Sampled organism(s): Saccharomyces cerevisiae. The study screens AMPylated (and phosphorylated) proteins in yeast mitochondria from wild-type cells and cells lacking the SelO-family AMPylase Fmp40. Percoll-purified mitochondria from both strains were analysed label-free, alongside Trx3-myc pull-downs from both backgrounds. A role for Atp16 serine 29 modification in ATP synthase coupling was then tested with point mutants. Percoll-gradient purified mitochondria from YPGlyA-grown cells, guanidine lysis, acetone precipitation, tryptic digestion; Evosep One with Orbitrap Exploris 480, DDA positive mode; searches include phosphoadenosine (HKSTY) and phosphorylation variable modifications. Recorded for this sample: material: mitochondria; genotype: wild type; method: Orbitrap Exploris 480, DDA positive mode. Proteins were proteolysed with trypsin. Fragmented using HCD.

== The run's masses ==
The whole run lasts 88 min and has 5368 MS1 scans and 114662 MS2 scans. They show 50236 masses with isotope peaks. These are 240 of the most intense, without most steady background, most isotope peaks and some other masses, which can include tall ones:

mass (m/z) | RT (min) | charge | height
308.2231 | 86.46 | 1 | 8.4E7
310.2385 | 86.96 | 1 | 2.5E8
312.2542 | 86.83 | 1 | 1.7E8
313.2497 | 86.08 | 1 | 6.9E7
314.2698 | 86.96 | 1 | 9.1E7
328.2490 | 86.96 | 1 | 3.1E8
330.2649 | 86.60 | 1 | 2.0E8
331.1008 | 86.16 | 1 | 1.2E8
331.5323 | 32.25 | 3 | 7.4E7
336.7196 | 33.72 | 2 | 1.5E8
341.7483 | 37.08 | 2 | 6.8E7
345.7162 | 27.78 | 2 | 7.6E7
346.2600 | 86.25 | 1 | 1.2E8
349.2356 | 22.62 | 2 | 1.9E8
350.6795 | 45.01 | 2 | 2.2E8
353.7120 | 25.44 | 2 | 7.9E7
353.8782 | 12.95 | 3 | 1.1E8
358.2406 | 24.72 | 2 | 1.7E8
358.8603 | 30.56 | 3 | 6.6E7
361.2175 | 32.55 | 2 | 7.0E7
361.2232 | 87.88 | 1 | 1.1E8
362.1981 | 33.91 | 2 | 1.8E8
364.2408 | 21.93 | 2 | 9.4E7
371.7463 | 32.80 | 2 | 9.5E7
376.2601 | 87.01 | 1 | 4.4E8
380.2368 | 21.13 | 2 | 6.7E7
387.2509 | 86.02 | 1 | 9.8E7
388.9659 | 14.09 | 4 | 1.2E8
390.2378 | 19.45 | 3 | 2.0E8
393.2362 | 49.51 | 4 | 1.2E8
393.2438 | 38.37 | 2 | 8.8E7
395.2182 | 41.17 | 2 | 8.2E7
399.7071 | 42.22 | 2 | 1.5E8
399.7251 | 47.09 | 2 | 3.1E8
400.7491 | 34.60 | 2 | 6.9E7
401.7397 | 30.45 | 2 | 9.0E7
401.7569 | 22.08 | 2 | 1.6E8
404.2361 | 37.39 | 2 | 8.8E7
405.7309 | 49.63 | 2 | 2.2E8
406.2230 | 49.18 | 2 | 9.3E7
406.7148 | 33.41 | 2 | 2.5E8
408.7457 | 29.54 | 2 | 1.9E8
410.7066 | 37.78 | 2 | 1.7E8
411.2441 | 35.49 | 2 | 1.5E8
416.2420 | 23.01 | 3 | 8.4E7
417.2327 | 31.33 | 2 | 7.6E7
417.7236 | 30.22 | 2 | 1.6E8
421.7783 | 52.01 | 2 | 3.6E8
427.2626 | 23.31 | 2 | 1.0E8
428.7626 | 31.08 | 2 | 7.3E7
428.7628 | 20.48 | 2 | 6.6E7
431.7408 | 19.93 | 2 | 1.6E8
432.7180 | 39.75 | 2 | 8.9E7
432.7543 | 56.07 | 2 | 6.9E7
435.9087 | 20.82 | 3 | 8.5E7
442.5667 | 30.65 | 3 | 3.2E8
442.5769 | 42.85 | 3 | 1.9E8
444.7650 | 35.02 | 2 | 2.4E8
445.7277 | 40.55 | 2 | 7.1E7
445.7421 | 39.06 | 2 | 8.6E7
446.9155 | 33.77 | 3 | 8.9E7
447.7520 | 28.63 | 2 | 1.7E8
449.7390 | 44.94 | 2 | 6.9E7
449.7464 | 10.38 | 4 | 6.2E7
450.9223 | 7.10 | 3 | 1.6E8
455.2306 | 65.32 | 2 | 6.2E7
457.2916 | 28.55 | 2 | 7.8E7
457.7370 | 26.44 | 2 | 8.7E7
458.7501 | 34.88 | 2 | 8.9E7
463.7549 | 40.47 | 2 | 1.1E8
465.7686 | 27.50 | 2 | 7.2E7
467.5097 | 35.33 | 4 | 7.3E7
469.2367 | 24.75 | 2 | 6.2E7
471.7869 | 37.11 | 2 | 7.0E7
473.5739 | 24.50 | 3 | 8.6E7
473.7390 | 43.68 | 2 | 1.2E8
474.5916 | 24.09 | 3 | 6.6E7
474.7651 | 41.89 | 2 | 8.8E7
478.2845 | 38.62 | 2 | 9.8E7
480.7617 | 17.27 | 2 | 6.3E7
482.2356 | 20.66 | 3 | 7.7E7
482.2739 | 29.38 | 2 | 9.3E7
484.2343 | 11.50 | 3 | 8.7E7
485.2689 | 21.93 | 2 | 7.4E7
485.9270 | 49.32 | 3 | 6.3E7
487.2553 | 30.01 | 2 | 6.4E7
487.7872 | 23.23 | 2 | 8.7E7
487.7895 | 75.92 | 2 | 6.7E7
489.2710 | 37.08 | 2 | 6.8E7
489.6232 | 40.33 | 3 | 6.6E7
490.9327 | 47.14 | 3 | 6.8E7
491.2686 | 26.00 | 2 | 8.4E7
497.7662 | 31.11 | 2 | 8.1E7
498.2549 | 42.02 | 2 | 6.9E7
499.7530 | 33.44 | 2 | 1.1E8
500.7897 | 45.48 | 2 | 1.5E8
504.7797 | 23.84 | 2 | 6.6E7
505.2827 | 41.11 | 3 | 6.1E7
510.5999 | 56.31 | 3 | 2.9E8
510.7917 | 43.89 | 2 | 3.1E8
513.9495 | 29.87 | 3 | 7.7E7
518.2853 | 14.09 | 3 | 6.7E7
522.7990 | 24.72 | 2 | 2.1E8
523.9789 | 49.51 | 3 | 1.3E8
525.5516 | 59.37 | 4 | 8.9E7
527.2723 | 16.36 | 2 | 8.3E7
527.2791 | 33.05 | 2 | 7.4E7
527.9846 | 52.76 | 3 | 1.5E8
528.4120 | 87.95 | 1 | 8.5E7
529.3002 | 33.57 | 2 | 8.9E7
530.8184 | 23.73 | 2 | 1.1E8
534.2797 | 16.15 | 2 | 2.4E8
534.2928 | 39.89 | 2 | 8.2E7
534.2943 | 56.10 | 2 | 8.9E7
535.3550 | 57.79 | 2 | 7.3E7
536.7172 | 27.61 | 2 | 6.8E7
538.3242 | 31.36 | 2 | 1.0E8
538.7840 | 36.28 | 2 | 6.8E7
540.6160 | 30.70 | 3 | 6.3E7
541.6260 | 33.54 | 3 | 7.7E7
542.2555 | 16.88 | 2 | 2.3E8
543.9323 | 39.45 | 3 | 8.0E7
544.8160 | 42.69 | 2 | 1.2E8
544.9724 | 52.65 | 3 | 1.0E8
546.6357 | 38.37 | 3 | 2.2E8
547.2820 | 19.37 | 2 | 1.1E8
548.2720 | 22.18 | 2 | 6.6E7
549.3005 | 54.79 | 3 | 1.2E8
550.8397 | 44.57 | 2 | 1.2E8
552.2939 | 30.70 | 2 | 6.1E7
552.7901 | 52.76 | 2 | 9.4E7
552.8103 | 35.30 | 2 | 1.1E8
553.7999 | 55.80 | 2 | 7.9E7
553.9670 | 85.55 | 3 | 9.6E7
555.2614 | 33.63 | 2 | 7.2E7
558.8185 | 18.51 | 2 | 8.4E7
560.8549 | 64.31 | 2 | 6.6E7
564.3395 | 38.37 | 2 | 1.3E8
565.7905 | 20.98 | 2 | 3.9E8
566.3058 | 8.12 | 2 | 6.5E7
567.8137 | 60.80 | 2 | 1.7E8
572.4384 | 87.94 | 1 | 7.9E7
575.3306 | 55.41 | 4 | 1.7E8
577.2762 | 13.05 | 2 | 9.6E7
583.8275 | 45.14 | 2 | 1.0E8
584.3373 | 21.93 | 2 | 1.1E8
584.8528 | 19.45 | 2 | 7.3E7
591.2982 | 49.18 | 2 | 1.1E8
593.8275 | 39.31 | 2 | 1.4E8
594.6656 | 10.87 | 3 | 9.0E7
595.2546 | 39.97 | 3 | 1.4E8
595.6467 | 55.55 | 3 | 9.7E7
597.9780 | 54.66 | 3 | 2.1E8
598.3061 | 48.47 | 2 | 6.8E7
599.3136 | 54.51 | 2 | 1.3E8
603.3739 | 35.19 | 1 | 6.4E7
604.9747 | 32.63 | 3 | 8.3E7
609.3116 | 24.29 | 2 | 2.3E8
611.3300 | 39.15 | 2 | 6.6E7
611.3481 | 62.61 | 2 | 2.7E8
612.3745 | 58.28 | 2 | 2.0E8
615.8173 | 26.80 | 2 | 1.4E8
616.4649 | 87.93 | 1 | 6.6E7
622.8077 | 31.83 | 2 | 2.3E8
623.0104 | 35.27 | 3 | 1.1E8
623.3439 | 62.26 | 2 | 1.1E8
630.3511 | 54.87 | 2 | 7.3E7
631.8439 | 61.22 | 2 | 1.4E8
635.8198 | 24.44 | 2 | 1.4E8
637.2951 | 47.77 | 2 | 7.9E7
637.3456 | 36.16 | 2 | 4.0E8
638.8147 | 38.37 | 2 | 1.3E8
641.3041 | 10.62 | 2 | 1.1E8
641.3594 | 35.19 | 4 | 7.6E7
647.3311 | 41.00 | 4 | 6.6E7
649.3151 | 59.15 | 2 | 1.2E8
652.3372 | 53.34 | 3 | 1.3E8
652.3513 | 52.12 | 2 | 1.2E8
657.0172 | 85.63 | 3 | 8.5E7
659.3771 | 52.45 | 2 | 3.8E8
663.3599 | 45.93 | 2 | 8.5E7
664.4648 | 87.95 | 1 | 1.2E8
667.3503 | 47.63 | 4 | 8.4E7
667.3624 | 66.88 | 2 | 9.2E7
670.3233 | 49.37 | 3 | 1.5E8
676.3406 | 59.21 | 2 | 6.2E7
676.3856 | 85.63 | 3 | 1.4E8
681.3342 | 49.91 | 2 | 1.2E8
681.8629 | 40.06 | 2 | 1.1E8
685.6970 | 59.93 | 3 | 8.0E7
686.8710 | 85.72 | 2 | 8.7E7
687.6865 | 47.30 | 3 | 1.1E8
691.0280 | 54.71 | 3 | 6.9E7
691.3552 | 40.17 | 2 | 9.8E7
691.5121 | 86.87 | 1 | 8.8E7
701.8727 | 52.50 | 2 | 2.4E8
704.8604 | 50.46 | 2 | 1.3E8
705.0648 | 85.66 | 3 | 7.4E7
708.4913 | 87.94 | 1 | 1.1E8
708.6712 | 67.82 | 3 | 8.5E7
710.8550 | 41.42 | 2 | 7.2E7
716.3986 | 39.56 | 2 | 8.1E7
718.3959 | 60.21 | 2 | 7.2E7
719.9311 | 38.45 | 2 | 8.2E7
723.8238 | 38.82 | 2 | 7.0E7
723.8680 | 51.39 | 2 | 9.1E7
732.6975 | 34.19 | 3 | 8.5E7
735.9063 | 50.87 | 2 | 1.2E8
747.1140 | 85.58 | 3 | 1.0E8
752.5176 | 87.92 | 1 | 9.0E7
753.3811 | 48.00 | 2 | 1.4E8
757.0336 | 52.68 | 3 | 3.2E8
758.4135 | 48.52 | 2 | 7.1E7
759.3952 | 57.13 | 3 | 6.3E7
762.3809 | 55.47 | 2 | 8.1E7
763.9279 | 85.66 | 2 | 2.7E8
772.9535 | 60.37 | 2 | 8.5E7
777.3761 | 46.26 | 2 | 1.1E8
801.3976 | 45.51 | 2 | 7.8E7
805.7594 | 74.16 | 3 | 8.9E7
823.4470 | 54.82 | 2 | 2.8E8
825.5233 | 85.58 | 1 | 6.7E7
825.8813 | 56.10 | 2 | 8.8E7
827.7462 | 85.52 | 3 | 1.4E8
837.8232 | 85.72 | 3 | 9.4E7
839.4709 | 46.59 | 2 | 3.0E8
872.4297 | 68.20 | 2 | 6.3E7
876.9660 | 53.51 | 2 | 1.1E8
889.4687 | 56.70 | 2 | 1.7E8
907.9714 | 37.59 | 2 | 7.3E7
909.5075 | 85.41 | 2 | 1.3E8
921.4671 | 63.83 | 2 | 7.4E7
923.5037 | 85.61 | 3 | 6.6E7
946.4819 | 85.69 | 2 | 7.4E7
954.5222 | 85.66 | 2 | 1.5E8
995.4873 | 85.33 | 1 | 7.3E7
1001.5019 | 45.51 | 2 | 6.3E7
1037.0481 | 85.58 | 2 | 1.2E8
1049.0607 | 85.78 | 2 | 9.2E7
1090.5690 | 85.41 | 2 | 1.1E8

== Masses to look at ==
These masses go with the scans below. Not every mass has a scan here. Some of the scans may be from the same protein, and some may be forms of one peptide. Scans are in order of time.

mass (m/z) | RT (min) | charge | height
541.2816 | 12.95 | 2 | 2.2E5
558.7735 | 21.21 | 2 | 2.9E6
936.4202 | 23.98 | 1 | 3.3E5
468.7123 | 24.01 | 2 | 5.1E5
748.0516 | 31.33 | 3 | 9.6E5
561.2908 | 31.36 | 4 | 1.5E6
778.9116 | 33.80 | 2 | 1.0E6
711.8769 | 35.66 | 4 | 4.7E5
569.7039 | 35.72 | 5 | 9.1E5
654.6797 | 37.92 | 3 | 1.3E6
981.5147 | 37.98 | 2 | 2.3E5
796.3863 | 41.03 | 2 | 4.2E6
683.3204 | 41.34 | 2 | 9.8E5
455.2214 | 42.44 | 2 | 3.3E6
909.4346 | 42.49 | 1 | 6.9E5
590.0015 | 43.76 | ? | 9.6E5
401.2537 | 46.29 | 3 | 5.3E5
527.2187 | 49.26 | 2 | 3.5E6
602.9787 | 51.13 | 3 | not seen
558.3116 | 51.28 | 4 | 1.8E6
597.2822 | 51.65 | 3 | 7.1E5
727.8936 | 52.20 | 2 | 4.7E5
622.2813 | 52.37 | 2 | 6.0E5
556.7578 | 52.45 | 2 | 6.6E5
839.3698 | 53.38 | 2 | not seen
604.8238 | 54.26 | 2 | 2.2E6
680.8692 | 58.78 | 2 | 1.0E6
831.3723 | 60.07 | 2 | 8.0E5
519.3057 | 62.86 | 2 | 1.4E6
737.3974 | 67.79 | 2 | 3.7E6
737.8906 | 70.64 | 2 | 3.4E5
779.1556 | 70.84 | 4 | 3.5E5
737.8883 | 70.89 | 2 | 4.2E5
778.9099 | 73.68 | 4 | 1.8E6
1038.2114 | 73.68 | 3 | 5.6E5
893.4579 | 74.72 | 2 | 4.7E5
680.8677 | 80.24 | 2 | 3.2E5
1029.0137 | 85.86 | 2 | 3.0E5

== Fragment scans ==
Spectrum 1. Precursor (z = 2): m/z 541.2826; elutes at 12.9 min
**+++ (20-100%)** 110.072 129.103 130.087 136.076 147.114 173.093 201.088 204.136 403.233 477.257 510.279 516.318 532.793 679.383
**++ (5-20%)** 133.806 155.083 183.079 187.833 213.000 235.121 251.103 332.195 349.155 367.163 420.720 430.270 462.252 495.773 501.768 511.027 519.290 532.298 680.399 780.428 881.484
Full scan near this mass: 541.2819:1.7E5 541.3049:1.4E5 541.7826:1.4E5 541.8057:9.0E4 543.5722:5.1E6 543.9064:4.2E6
Ranked matches: {"EATTYIAQGK": "99%"}
Source protein: GTP:AMP phosphotransferase, mitochondrial (ADK2, P26364)
Assignments:
- 129.103: y1-H2O
- 130.087: y1-NH3
- 136.076: imm. Y
- 147.114: y1
- 173.093: a2
- 183.079: b2-H2O
- 201.088: b2
- 204.136: y2
- 332.195: y3
- 403.233: y4
- 516.318: y5
- 679.383: y6
- 780.428: y7
- 881.484: y8

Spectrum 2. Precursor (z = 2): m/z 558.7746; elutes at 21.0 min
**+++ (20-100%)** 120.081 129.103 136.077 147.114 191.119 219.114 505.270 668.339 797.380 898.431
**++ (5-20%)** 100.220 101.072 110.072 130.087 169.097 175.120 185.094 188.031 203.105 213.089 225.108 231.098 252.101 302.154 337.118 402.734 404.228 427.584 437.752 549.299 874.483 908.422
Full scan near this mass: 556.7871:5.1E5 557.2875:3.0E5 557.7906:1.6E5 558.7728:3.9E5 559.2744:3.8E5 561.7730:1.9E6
Ranked matches: {"AFTEYTQTR": "99%"}
Source protein: Kynurenine 3-monooxygenase (BNA4, P38169)
Assignments:
- 101.072: imm. Q
- 120.081: imm. F
- 136.077: imm. Y
- 175.120: y1
- 191.119: a2
- 203.105: int(TE-CO)
- 213.089: int(TE-H2O)
- 219.114: b2
- 231.098: int(TE)
- 302.154: b3-H2O
- 404.228: y3
- 505.270: y4
- 668.339: y5
- 797.380: y6
- 898.431: y7

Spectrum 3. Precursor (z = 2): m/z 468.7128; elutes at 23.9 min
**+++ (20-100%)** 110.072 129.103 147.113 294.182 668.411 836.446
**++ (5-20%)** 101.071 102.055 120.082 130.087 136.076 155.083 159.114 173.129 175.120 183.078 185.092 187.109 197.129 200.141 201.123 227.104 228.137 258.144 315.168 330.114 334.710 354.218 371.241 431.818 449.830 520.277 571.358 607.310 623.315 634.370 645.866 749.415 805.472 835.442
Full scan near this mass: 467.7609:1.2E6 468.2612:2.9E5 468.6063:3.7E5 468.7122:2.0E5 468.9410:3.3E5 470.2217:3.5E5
Ranked matches: {"[-17.0265]-QAM[+15.9949]SPEFK": "99%"}
Source protein: Serine hydroxymethyltransferase, mitochondrial (SHM1, P37292)
Assignments:
- 101.071: imm. Q
- 102.055: imm. E
- 120.082: imm. F
- 129.103: y1-H2O
- 130.087: y1-NH3
- 147.113: y1
- 155.083: a2
- 183.078: b2
- 294.182: y2
- 330.114: b3
- 520.277: y4
- 607.310: y5
Likely co-fragmented peptide: IKEDIHPSLPVR, charge 3, m/z 468.61; its peaks: y1 175.120, y3 371.241, y5 571.358, y6 668.411, y7 805.472

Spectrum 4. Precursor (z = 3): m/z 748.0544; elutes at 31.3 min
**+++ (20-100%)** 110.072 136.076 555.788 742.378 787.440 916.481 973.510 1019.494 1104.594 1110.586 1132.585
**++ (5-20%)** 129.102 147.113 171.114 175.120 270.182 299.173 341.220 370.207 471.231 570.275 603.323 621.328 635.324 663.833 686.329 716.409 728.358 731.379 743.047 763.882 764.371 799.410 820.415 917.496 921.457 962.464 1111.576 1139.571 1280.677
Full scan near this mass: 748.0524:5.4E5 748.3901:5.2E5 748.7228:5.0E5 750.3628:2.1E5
Ranked matches: {"GRQESQLYGLHGEAINSINR": "99%"}
Source protein: Kynurenine 3-monooxygenase (BNA4, P38169)
Assignments:
- 110.072: imm. H
- 136.076: imm. Y
- 171.114: int(GL)
- 175.120: y1
- 299.173: int(AIN)
- 471.231: b4
- 555.788: y10++
- 603.323: y5
- 635.324: b11++
- 663.833: b12++
- 686.329: b6
- 716.409: y6
- 728.358: b13++
- 742.378: prec-NH3+++
- 763.882: b14++
- 787.440: y7
- 799.410: b7
- 820.415: b15++
- 916.481: y8
- 962.464: b8
- 973.510: y9
- 1019.494: b9
- 1132.585: b10
- 1280.677: y12

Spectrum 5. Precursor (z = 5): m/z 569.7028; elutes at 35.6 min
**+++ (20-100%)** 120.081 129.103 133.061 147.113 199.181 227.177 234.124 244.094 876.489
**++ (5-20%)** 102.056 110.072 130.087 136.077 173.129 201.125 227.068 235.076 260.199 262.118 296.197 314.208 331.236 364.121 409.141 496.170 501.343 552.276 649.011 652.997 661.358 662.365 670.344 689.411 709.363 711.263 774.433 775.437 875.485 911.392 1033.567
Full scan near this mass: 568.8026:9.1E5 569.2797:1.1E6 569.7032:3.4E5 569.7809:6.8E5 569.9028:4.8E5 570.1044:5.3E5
Ranked matches: {"KINFSVFPGHQGGPHNHTIGAM[+15.9949]AVALK": "90%"}
Source protein: Serine hydroxymethyltransferase, mitochondrial (SHM1, P37292)
Assignments:
- 110.072: imm. H
- 120.081: imm. F
- 129.103: y1-H2O
- 130.087: y1-NH3
- 147.113: y1
- 260.199: y2
- 314.208: y3-NH3
- 331.236: y3
- 501.343: y5
- 670.344: y20+++
- 689.411: b6
- 709.363: b20+++

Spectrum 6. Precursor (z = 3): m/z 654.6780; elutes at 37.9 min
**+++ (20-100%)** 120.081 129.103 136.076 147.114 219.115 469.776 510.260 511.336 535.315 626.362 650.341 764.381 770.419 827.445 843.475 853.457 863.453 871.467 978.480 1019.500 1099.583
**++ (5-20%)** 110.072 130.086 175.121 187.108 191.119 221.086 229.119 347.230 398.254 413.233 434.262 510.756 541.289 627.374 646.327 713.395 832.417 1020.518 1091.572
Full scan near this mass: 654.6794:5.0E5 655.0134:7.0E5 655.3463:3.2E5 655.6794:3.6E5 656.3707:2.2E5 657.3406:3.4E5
Ranked matches: {"RQLIDSGTIDVNDTSSLK": "99%"}
Source protein: Outer mitochondrial transmembrane helix translocase (MSP1, P28737)
Assignments:
- 129.103: y1-H2O
- 130.086: y1-NH3
- 147.114: y1
- 191.119: b3-NH3++
- 229.119: int(ID)
- 347.230: y3
- 398.254: b3
- 434.262: y4
- 511.336: b4
- 535.315: y5
- 541.289: b10-H2O++
- 626.362: b5
- 650.341: y6
- 713.395: b6
- 764.381: y7
- 770.419: b7
- 843.475: a8
- 853.457: b8-H2O
- 863.453: y8
- 871.467: b8
- 978.480: y9
- 1091.572: y10
- 1099.583: b10

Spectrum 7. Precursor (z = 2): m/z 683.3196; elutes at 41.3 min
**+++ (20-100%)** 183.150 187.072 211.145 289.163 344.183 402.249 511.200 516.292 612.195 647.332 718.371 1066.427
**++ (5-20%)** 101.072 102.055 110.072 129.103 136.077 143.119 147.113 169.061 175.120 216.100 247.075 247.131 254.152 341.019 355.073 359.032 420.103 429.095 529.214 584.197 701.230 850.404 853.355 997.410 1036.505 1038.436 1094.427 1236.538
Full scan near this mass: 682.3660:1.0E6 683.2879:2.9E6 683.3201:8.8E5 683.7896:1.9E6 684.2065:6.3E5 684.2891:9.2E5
Ranked matches: {"MDATSTLSSQPLD": "90%"}
Source protein: Outer mitochondrial transmembrane helix translocase (MSP1, P28737)
Assignments:
- 101.072: imm. Q
- 247.075: b2
- 247.131: y2
- 344.183: y3

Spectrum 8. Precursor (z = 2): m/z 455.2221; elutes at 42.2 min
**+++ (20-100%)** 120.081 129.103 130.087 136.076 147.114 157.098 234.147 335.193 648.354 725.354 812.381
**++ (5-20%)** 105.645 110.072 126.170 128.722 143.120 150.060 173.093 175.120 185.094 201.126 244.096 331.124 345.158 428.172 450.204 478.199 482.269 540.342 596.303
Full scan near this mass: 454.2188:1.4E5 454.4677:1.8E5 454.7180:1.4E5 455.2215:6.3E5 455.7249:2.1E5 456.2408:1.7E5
Ranked matches: {"PSENFTSK": "99%"}
Source protein: Serine hydroxymethyltransferase, mitochondrial (SHM1, P37292)
Assignments:
- 120.081: imm. F
- 129.103: y1-H2O
- 130.087: y1-NH3
- 147.114: y1
- 157.098: a2
- 185.094: b2
- 234.147: y2
- 244.096: int(EN)
- 331.124: int(SEN)
- 335.193: y3
- 428.172: b4
- 450.204: int(NFTS)
- 478.199: int(SENF)
- 482.269: y4
- 596.303: y5
- 725.354: y6
- 812.381: y7

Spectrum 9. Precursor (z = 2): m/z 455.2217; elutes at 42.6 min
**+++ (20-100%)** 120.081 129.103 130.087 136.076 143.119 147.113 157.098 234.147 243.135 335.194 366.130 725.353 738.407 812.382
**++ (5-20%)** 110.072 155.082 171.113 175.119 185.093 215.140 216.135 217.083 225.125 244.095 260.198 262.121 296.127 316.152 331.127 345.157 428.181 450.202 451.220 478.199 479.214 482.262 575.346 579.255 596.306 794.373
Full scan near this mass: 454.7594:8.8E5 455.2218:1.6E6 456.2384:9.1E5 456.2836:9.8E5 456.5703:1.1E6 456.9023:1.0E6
Same precursor as scan 8 and at about the same time. Shared peaks include that scan's b4, y1, y2, y3, y4, y5, y6 and y7.
Ranked matches: {"PSENFTSK": "99%"}
Source protein: Serine hydroxymethyltransferase, mitochondrial (SHM1, P37292)
Assignments:
- 120.081: imm. F
- 129.103: y1-H2O
- 130.087: y1-NH3
- 147.113: y1
- 157.098: a2
- 185.093: b2
- 216.135: y2-H2O
- 217.083: int(SE)
- 234.147: y2
- 244.095: int(EN)
- 262.121: int(NF)
- 296.127: b3-H2O
- 331.127: int(SEN)
- 335.194: y3
- 428.181: b4
- 450.202: int(NFTS)
- 478.199: int(SENF)
- 482.262: y4
- 596.306: y5
- 725.353: y6
- 794.373: y7-H2O
- 812.382: y7

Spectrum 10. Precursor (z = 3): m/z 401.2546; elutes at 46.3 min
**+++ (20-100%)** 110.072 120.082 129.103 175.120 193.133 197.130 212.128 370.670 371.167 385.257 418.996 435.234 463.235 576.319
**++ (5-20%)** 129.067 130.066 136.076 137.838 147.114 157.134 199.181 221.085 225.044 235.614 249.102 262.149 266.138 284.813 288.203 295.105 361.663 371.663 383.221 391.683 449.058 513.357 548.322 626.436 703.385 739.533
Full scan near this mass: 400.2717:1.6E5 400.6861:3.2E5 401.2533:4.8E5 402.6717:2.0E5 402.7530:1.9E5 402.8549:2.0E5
Ranked matches: {"[-17.0265]-QITHLLKPLR": "99%"}
Source protein: GTP:AMP phosphotransferase, mitochondrial (ADK2, P26364)
Assignments:
- 110.072: imm. H
- 175.120: y1
- 193.133: y3++
- 197.130: a2
- 288.203: y2
- 385.257: y3
- 463.235: b4
- 513.357: y4
- 548.322: a5
- 576.319: b5
- 626.436: y5
- 739.533: y6

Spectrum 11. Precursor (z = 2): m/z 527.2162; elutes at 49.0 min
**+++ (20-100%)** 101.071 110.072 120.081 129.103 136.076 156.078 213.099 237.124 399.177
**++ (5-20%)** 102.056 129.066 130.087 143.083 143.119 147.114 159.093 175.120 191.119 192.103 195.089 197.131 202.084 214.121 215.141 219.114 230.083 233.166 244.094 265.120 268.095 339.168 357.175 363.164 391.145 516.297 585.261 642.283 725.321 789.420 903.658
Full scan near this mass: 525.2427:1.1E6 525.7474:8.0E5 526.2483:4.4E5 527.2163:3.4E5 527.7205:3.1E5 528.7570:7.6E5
Ranked matches: {"TYM[+15.9949]GWWGH": "99%"}
Source protein: Cytochrome b-c1 complex subunit 8, mitochondrial (QCR8, P08525)
Assignments:
- 110.072: imm. H
- 136.076: imm. Y
- 156.078: y1
- 159.093: imm. W
- 195.089: y2-H2O
- 213.099: y2
- 237.124: a2
- 265.120: b2
- 391.145: int(M[+15.9949]GW)
- 399.177: y3
- 585.261: y4
- 642.283: y5
- 725.321: y6-CH4SO

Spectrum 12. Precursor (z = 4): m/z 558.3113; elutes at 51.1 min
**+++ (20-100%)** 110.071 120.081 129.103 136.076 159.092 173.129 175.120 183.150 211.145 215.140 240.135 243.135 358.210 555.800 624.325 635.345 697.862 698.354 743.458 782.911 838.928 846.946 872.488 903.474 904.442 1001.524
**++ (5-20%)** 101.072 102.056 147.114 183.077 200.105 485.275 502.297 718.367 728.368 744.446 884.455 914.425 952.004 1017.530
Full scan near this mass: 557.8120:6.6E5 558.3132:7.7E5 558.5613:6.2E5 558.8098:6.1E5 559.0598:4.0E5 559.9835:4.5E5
Ranked matches: {"AQKPLQGIFHNAVFNSFRR": "90%"}
Source protein: Cytochrome b-c1 complex subunit 8, mitochondrial (QCR8, P08525)
Assignments:
- 101.072: imm. Q
- 110.071: imm. H
- 120.081: imm. F
- 175.120: y1
- 183.077: b2-NH3
- 200.105: b2
- 555.800: y9++
- 624.325: y10++
- 697.862: y11++
- 782.911: y13++
- 846.946: y14++
- 903.474: y15++
- 952.004: y16++

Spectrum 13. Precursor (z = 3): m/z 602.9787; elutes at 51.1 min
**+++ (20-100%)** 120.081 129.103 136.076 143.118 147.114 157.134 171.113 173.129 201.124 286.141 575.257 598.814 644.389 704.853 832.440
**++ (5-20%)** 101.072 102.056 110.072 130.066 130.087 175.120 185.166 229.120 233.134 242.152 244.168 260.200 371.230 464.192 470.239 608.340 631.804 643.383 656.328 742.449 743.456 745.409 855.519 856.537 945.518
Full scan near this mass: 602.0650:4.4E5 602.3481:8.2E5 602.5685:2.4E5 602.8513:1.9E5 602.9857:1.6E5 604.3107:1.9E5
Ranked matches: {"GLDLPDGGHLSHGYQLK": "99%"}
Source protein: Serine hydroxymethyltransferase, mitochondrial (SHM1, P37292)
Assignments:
- 101.072: imm. Q
- 110.072: imm. H
- 129.103: y1-H2O
- 130.087: y1-NH3
- 136.076: imm. Y
- 143.118: a2
- 147.114: y1
- 171.113: b2
- 173.129: int(LS-CO)
- 201.124: int(LS)
- 229.120: int(LD)
- 242.152: int(QL)
- 260.200: y2
- 286.141: b3
- 371.230: y3-NH3
- 464.192: int(PDGGH)
- 598.814: y11++
- 608.340: y5
- 656.328: y12++
- 704.853: y13++
- 745.409: y6
- 832.440: y7
- 945.518: y8

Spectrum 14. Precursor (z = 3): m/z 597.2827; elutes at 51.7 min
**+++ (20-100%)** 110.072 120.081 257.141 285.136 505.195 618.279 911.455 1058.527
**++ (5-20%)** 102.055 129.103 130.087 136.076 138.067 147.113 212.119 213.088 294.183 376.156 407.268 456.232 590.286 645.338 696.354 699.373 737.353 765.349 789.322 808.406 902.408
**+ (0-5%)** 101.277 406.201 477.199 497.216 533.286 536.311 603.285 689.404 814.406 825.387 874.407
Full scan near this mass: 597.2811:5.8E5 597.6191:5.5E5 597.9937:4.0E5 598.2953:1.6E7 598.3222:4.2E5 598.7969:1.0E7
Ranked matches: {"KVEMDFSQEYMNLR": "90%"}
Source protein: Kynurenine 3-monooxygenase (BNA4, P38169)
Assignments:
- 102.055: imm. E
- 120.081: imm. F
- 136.076: imm. Y
- 533.286: y4
- 603.285: b5
- 696.354: y5
- 825.387: y6

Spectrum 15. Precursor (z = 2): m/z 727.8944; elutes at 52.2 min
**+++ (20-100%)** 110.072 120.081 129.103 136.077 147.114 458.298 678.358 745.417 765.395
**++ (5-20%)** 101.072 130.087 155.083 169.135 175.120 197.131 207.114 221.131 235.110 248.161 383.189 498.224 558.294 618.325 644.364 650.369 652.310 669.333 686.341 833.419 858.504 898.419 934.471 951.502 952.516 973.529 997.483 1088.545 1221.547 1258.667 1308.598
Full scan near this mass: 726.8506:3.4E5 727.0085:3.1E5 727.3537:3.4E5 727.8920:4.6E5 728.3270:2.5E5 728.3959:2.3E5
Ranked matches: {"VPGLDDITGEPLTK": "99%"}
Source protein: GTP:AMP phosphotransferase, mitochondrial (ADK2, P26364)
Assignments:
- 129.103: y1-H2O
- 130.087: y1-NH3
- 147.114: y1
- 169.135: a2
- 197.131: b2
- 248.161: y2
- 458.298: y4
- 498.224: int(PGLDD)
- 644.364: y6
- 678.358: y13++
- 745.417: y7
- 858.504: y8
- 973.529: y9
- 997.483: b10
- 1088.545: y10
- 1258.667: y12

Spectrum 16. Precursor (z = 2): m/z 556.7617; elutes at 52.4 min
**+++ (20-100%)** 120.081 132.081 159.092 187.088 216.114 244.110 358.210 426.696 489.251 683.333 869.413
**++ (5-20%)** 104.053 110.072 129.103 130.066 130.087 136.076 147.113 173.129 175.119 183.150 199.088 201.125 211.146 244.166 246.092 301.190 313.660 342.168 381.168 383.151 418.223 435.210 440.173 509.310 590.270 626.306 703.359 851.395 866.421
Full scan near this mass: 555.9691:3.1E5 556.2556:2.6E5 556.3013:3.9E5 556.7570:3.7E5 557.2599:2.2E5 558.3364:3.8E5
Ranked matches: {"GWWGHMGGPK": "99%"}
Source protein: Cytochrome b-c1 complex subunit 8, mitochondrial (QCR8, P08525)
Assignments:
- 104.053: imm. M
- 110.072: imm. H
- 129.103: y1-H2O
- 130.087: y1-NH3
- 147.113: y1
- 159.092: imm. W
- 216.114: a2
- 244.110: b2
- 244.166: y2
- 246.092: int(MGG)
- 301.190: y3
- 313.660: y6++
- 342.168: y7++
- 358.210: y4
- 381.168: int(WGH)
- 383.151: int(GHMG)
- 426.696: y8-NH3++
- 435.210: y8++
- 489.251: y5
- 626.306: y6
- 683.333: y7
- 869.413: y8

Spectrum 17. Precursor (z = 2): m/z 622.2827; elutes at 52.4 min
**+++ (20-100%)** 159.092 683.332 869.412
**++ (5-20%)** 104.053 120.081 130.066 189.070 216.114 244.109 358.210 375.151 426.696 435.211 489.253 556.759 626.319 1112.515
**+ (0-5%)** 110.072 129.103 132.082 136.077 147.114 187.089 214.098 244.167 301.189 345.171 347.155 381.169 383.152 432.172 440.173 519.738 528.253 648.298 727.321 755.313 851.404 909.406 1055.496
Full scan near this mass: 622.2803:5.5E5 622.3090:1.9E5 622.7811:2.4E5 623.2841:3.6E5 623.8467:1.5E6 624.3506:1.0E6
Against scan 16, this peptide measures about 131.04 Da heavier. Recurring here: scan 16's y2, y3, y4, y5, y6, y7, y8 and y8++. Moved by the same mass: scan 16's b2 to 375.151 (b3 here).
Ranked matches: {"MGWWGHMGGPK": "99%"}
Source protein: Cytochrome b-c1 complex subunit 8, mitochondrial (QCR8, P08525)
Assignments:
- 104.053: imm. M
- 110.072: imm. H
- 129.103: y1-H2O
- 147.114: y1
- 159.092: imm. W
- 189.070: b2
- 216.114: int(GW-CO)
- 244.109: int(GW)
- 244.167: y2
- 301.189: y3
- 347.155: a3
- 358.210: y4
- 375.151: b3
- 381.169: int(WGH)
- 383.152: int(GHMG)
- 426.696: y8-NH3++
- 435.211: y8++
- 489.253: y5
- 519.738: y9-NH3++
- 528.253: y9++
- 556.759: y10++
- 626.319: y6
- 683.332: y7
- 727.321: a6
- 755.313: b6
- 869.412: y8
- 1055.496: y9
- 1112.515: y10

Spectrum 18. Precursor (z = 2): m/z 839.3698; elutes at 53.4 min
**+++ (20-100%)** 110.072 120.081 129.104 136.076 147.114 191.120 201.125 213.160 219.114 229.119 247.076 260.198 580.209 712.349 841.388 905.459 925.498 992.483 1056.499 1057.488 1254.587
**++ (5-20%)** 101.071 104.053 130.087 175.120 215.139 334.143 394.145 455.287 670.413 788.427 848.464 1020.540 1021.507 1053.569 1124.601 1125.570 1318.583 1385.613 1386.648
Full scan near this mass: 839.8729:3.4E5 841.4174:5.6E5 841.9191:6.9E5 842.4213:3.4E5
Ranked matches: {"VEMDFSQEYM[+15.9949]NLR": "90%"}
Source protein: Kynurenine 3-monooxygenase (BNA4, P38169)
Assignments:
- 101.071: imm. Q
- 104.053: imm. M
- 120.081: imm. F
- 136.076: imm. Y
- 175.120: y1
- 201.125: a2
- 229.119: b2
- 394.145: int(MDF)
- 712.349: y5
- 841.388: y6
- 992.483: y8-CH4SO
- 1254.587: y10-CH4SO
- 1318.583: y10

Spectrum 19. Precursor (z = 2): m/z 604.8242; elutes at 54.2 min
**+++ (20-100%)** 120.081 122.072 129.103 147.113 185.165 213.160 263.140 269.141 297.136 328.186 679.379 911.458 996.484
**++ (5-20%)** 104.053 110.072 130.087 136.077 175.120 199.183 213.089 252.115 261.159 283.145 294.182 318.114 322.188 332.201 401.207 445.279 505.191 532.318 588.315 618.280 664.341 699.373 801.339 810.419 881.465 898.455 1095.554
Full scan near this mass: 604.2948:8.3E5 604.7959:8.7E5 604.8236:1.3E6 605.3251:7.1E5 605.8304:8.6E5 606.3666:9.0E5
Ranked matches: {"IVDAMFSLANK": "99%"}
Source protein: Outer mitochondrial transmembrane helix translocase (MSP1, P28737)
Assignments:
- 104.053: imm. M
- 120.081: imm. F
- 129.103: y1-H2O
- 130.087: y1-NH3
- 147.113: y1
- 185.165: a2
- 213.160: b2
- 261.159: y2
- 318.114: int(DAM)
- 328.186: b3
- 445.279: y4
- 679.379: y6
- 810.419: y7
- 881.465: y8
- 996.484: y9
- 1095.554: y10

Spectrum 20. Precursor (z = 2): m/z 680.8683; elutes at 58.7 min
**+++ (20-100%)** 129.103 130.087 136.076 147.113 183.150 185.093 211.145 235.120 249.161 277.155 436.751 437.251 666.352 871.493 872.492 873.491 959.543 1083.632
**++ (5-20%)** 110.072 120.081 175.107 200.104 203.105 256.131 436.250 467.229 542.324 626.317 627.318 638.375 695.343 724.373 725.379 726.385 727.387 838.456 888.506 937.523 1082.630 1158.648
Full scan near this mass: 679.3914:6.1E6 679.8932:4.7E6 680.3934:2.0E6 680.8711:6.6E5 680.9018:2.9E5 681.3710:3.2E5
Ranked matches: {"TTAQASALDELLK": "90%"}
Source protein: GTP:AMP phosphotransferase, mitochondrial (ADK2, P26364)
Assignments:
- 129.103: y1-H2O
- 130.087: y1-NH3
- 147.113: y1
- 175.107: a2
- 185.093: b2-H2O
- 203.105: b2
- 256.131: b3-H2O
- 436.250: y8-NH3++
- 726.385: b8-H2O
- 888.506: y8
- 959.543: y9
- 1158.648: y11

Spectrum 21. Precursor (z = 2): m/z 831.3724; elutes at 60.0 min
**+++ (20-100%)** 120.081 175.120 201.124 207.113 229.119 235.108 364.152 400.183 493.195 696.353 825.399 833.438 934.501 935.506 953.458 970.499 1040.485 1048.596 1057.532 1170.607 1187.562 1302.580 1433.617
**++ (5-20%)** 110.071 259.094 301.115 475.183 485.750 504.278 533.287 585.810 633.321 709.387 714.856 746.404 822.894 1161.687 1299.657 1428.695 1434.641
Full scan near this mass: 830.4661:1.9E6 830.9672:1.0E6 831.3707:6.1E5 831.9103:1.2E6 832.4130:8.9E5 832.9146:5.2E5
Compared with scan 18, the neutral mass is about 15.99 Da lighter. Shared peaks include that scan's b2 and y1. Moved by the same mass: scan 18's y5 to 696.353, y6 to 825.399, y10 to 1302.580.
Ranked matches: {"VEMDFSQEYMNLR": "99%"}
Source protein: Kynurenine 3-monooxygenase (BNA4, P38169)
Assignments:
- 120.081: imm. F
- 175.120: y1
- 201.124: a2
- 229.119: b2
- 475.183: b4
- 533.287: y4
- 696.353: y5
- 825.399: y6
- 953.458: y7
- 1040.485: y8
- 1187.562: y9
- 1302.580: y10
- 1433.617: y11
Likely co-fragmented peptide: SFEEISHSLEESLR, charge 2, m/z 831.91; its peaks: b2 235.108, b3 364.152, b4 493.195, y4 504.278, y5 633.321, y6 746.404, y7 833.438, y8 970.499, y9 1057.532, y11 1299.657, y12 1428.695

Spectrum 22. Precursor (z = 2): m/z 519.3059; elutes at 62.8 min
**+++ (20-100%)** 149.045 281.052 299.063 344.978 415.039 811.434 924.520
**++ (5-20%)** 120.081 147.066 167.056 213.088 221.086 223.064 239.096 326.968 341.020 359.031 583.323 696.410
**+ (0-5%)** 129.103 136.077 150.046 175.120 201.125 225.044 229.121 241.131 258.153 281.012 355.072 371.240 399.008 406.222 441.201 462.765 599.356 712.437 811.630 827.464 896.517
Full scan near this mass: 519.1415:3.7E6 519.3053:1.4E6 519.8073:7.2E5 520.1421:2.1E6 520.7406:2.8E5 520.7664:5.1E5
Ranked matches: {"LLPDDLIT[-18.0106]R": "90%"}
Source protein: GTP:AMP phosphotransferase, mitochondrial (ADK2, P26364)
Assignments:
- 175.120: y1
- 241.131: y2-NH3
- 258.153: y2
- 371.240: y3
- 406.222: y7++
- 462.765: y8++
- 599.356: y5
- 811.434: y7
- 924.520: y8

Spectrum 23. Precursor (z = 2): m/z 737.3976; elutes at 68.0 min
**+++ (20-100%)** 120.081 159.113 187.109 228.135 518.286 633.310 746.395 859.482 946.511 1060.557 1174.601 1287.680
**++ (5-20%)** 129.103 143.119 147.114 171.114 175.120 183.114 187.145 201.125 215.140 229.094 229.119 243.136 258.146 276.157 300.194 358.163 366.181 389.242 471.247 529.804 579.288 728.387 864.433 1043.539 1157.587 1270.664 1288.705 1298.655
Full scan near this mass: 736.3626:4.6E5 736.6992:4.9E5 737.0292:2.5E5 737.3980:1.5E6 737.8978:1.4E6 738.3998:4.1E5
Ranked matches: {"SVLNNSLLDELEK": "99%"}
Source protein: Kynurenine 3-monooxygenase (BNA4, P38169)
Assignments:
- 129.103: y1-H2O
- 147.114: y1
- 159.113: a2
- 183.114: int(SL-H2O)
- 187.109: b2
- 201.125: int(SL)
- 215.140: int(EL-CO)
- 228.135: int(LN)
- 229.094: int(NN)
- 229.119: int(LD)
- 243.136: int(EL)
- 258.146: y2-H2O
- 276.157: y2
- 300.194: b3
- 358.163: int(LDE)
- 389.242: y3
- 471.247: int(LLDE)
- 518.286: y4
- 579.288: y10-NH3++
- 633.310: y5
- 746.395: y6
- 859.482: y7
- 946.511: y8
- 1043.539: y9-NH3
- 1060.557: y9
- 1174.601: y10
- 1270.664: y11-NH3
- 1287.680: y11

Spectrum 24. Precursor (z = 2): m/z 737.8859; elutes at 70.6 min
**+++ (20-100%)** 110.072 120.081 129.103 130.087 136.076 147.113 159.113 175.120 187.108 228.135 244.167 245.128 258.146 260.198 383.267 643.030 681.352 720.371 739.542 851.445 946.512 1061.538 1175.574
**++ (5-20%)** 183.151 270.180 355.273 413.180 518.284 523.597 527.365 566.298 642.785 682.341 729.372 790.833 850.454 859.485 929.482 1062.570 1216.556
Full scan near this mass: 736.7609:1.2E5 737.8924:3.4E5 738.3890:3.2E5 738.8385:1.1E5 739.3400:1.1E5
Against scan 23, the neutral mass is about 0.98 Da heavier. Recurring here: scan 23's b2, y1, y4, y7 and y8. Shifted by that mass: scan 23's y9 to 1061.538, y10 to 1175.574.
Ranked matches: {"SVLNN[+0.9840]SLLDELEK": "95%"}
Source protein: Kynurenine 3-monooxygenase (BNA4, P38169)
Assignments:
- 129.103: y1-H2O
- 130.087: y1-NH3
- 147.113: y1
- 159.113: a2
- 187.108: b2
- 258.146: y2-H2O
- 518.284: y4
- 859.485: y7
- 929.482: y8-NH3
- 946.512: y8
- 1061.538: y9
- 1175.574: y10

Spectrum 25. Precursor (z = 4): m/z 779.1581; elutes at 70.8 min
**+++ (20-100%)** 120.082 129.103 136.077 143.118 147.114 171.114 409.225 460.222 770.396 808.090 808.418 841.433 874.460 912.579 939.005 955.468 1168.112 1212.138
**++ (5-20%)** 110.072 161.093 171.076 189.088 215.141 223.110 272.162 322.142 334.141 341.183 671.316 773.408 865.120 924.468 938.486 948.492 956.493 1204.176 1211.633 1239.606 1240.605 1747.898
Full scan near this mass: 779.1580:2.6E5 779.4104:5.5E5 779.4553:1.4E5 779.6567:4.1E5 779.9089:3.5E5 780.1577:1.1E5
Ranked matches: {"GITSYAVSPYAQKPLQGIFHNAVFN[+0.9840]SFR": "90%"}
Source protein: Cytochrome b-c1 complex subunit 8, mitochondrial (QCR8, P08525)
Assignments:
- 110.072: imm. H
- 120.082: imm. F
- 136.077: imm. Y
- 143.118: a2
- 161.093: int(TS-CO)
- 171.114: b2
- 189.088: int(TS)
- 215.141: int(IT)
- 272.162: b3
- 322.142: int(SYA)
- 341.183: b4-H2O
- 409.225: y3
- 460.222: int(PYAQ)
- 671.316: y5
- 770.396: y6
- 808.090: y21+++
- 808.418: y21+++ 13C
- 841.433: y7
- 874.460: y15++
- 938.486: y16++
- 955.468: y8
- 1168.112: y20++
- 1211.633: y21++
- 1212.138: y21++ 13C
- 1239.606: y10
- 1240.605: y10 13C
- 1747.898: y15

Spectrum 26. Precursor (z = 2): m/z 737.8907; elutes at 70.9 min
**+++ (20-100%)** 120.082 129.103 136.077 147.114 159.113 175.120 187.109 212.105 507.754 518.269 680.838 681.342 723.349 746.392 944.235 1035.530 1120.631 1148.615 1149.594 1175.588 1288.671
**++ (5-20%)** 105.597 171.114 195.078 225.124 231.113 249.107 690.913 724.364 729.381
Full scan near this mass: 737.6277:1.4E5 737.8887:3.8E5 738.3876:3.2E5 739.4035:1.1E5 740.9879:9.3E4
The same precursor as scan 24 and at about the same time. A modification may sit on another residue here, which would move the fragments between the two sites. The peaks in common include scan 24's b2, y1 and y10.
Ranked matches: {"SVLN[+0.9840]NSLLDELEK": "50%", "SVLNN[+0.9840]SLLDELEK": "20%"}
The fragments leave the site open.
Source protein: Kynurenine 3-monooxygenase (BNA4, P38169), if the peptide is right
Assignments (best match):
- 129.103: y1-H2O
- 147.114: y1
- 159.113: a2
- 187.109: b2
- 729.381: b7
- 746.392: y6
- 1175.588: y10
- 1288.671: y11

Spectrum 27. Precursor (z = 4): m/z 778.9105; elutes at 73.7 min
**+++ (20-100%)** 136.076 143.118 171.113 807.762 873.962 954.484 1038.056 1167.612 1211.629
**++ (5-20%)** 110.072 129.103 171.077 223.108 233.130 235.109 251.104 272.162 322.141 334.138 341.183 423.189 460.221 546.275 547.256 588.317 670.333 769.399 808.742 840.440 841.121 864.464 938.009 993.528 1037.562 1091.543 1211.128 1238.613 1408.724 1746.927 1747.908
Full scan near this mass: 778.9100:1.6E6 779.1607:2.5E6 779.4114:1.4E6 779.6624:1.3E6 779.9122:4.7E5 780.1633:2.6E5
Compared with scan 25, this peptide measures about 0.99 Da lighter. The peaks in common include that scan's b2 and b3. Shifted by that mass: scan 25's y5 to 670.333, y6 to 769.399, y7 to 840.440, y8 to 954.484, y15 to 1746.927.
Ranked matches: {"GITSYAVSPYAQKPLQGIFHNAVFNSFR": "99%"}
Source protein: Cytochrome b-c1 complex subunit 8, mitochondrial (QCR8, P08525)
Assignments:
- 110.072: imm. H
- 136.076: imm. Y
- 143.118: a2
- 171.113: b2
- 223.108: int(SY-CO)
- 235.109: int(YA)
- 251.104: int(SY)
- 272.162: b3
- 322.141: int(SYA)
- 341.183: b4-H2O
- 423.189: int(TSYA)
- 460.221: int(PYAQ)
- 546.275: y9++
- 588.317: int(PYAQK)
- 670.333: y5
- 769.399: y6
- 807.762: y21+++
- 840.440: y7
- 864.464: y23+++
- 873.962: y15++
- 938.009: b18++
- 954.484: y8
- 993.528: y17-NH3++
- 1037.562: y18++
- 1038.056: y18++ 13C
- 1091.543: y9
- 1167.612: y20++
- 1211.128: y21++
- 1211.629: y21++ 13C
- 1238.613: b12
- 1408.724: y12
- 1746.927: y15

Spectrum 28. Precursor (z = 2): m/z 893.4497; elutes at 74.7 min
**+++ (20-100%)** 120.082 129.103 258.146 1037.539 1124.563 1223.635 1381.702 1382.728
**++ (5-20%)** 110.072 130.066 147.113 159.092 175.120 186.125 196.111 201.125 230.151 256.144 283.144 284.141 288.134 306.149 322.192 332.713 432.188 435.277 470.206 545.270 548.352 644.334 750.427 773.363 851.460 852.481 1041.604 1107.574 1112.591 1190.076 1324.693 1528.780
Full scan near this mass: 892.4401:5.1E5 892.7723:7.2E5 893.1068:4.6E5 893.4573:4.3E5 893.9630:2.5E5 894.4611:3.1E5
Ranked matches: {"SGIFGTVSGETSDIIFR": "90%"}
Source protein: GTP:AMP phosphotransferase, mitochondrial (ADK2, P26364)
Assignments:
- 120.082: imm. F
- 175.120: y1
- 201.125: int(TV)
- 230.151: a3
- 258.146: b3
- 288.134: int(FGT-H2O)
- 306.149: int(FGT)
- 322.192: y2
- 435.277: y3
- 545.270: b6-H2O
- 548.352: y4
- 644.334: b7-H2O
- 750.427: y6
- 851.460: y7
- 1037.539: y9
- 1124.563: y10
- 1223.635: y11
- 1324.693: y12
- 1381.702: y13
- 1528.780: y14

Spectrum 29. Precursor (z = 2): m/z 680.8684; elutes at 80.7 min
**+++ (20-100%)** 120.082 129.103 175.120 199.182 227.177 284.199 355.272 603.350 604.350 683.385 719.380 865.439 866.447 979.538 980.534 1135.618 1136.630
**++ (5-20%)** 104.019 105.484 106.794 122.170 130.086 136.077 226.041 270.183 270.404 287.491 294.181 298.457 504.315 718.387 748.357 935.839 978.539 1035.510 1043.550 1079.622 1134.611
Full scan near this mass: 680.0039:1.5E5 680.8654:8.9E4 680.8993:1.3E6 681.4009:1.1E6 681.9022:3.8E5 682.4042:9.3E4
Ranked matches: not identified

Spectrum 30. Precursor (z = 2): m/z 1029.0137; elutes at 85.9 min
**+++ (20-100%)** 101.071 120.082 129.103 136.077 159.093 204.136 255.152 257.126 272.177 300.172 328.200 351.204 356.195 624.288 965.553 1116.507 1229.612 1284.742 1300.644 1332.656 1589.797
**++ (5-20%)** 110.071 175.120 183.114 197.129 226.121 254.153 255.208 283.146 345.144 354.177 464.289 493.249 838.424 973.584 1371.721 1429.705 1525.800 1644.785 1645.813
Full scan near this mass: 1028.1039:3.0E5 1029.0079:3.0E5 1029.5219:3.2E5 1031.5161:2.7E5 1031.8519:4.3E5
Ranked matches: {"WLISQEAIYDTIMNMTK": "99%"}
Source protein: ATP synthase subunit a (ATP6, P00854)
Assignments:
- 101.071: imm. Q
- 129.103: y1-H2O
- 136.077: imm. Y
- 159.093: imm. W
- 272.177: a2
- 300.172: b2
- 345.144: int(SQE)
- 493.249: y4
- 624.288: y5
- 838.424: y7
- 1116.507: y9
- 1229.612: y10
- 1300.644: y11
- 1429.705: y12
- 1644.785: y14

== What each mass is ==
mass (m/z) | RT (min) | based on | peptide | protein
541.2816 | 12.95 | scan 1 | EATTYIAQGK | ADK2
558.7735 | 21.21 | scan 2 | AFTEYTQTR | BNA4
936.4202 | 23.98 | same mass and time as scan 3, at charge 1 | [-17.0265]-QAM[+15.9949]SPEFK | SHM1
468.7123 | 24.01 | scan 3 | [-17.0265]-QAM[+15.9949]SPEFK | SHM1
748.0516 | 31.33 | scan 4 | GRQESQLYGLHGEAINSINR | BNA4
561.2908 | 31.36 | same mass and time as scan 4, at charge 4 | GRQESQLYGLHGEAINSINR | BNA4
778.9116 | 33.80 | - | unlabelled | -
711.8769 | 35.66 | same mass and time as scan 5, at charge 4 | KINFSVFPGHQGGPHNHTIGAM[+15.9949]AVALK | SHM1
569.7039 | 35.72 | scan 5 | KINFSVFPGHQGGPHNHTIGAM[+15.9949]AVALK | SHM1
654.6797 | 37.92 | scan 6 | RQLIDSGTIDVNDTSSLK | MSP1
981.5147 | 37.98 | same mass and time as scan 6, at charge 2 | RQLIDSGTIDVNDTSSLK | MSP1
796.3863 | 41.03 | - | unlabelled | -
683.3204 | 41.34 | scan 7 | MDATSTLSSQPLD | MSP1
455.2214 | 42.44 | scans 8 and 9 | PSENFTSK | SHM1
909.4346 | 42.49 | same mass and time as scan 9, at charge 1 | PSENFTSK | SHM1
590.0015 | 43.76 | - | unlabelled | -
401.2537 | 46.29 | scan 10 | [-17.0265]-QITHLLKPLR | ADK2
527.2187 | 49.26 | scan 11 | TYM[+15.9949]GWWGH | QCR8
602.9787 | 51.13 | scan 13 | GLDLPDGGHLSHGYQLK | SHM1
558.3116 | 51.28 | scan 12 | AQKPLQGIFHNAVFNSFRR | QCR8
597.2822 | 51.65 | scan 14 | KVEMDFSQEYMNLR | BNA4
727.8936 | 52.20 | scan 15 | VPGLDDITGEPLTK | ADK2
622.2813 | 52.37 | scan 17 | MGWWGHMGGPK | QCR8
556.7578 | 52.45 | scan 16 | GWWGHMGGPK | QCR8
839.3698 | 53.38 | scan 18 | VEMDFSQEYM[+15.9949]NLR | BNA4
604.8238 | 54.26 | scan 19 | IVDAMFSLANK | MSP1
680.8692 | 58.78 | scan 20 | TTAQASALDELLK | ADK2
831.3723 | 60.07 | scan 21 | VEMDFSQEYMNLR | BNA4
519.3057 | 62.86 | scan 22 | LLPDDLIT[-18.0106]R | ADK2
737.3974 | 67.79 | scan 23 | SVLNNSLLDELEK | BNA4
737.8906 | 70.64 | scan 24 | SVLNN[+0.9840]SLLDELEK | BNA4
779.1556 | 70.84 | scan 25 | GITSYAVSPYAQKPLQGIFHNAVFN[+0.9840]SFR | QCR8
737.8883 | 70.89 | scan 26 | SVLN[+0.9840]NSLLDELEK (uncertain) | BNA4, if the peptide is right
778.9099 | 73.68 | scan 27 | GITSYAVSPYAQKPLQGIFHNAVFNSFR | QCR8
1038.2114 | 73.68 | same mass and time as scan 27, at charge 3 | GITSYAVSPYAQKPLQGIFHNAVFNSFR | QCR8
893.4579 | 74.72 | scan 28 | SGIFGTVSGETSDIIFR | ADK2
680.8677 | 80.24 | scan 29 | unlabelled | -
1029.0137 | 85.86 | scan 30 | WLISQEAIYDTIMNMTK | ATP6

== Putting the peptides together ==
- Scans 1, 10, 15, 20, 22 and 28: 6 peptides of GTP:AMP phosphotransferase, mitochondrial (ADK2, P26364). These scans cover residues 7-16, 63-81, 107-119, 164-177 and 207-223 of its 225 residues.
- Scans 2, 4, 14, 18, 21, 23 and 24: 5 peptides of Kynurenine 3-monooxygenase (BNA4, P38169). These scans cover residues 90-122, 181-194 and 351-359 of its 460 residues. Scan 26 may belong here too.
- Scans 3, 5, 8, 9 and 13: 4 peptides of Serine hydroxymethyltransferase, mitochondrial (SHM1, P37292). These scans cover residues 59-66, 147-163 and 298-332 of its 490 residues.
- Scans 6, 7 and 19: 3 peptides of Outer mitochondrial transmembrane helix translocase (MSP1, P28737). These scans cover residues 173-183, 318-335 and 350-362 of its 362 residues.
- Scans 11, 12, 16, 17, 25 and 27: 5 peptides of Cytochrome b-c1 complex subunit 8, mitochondrial (QCR8, P08525). These scans cover residues 8-20 and 23-51 of its 94 residues.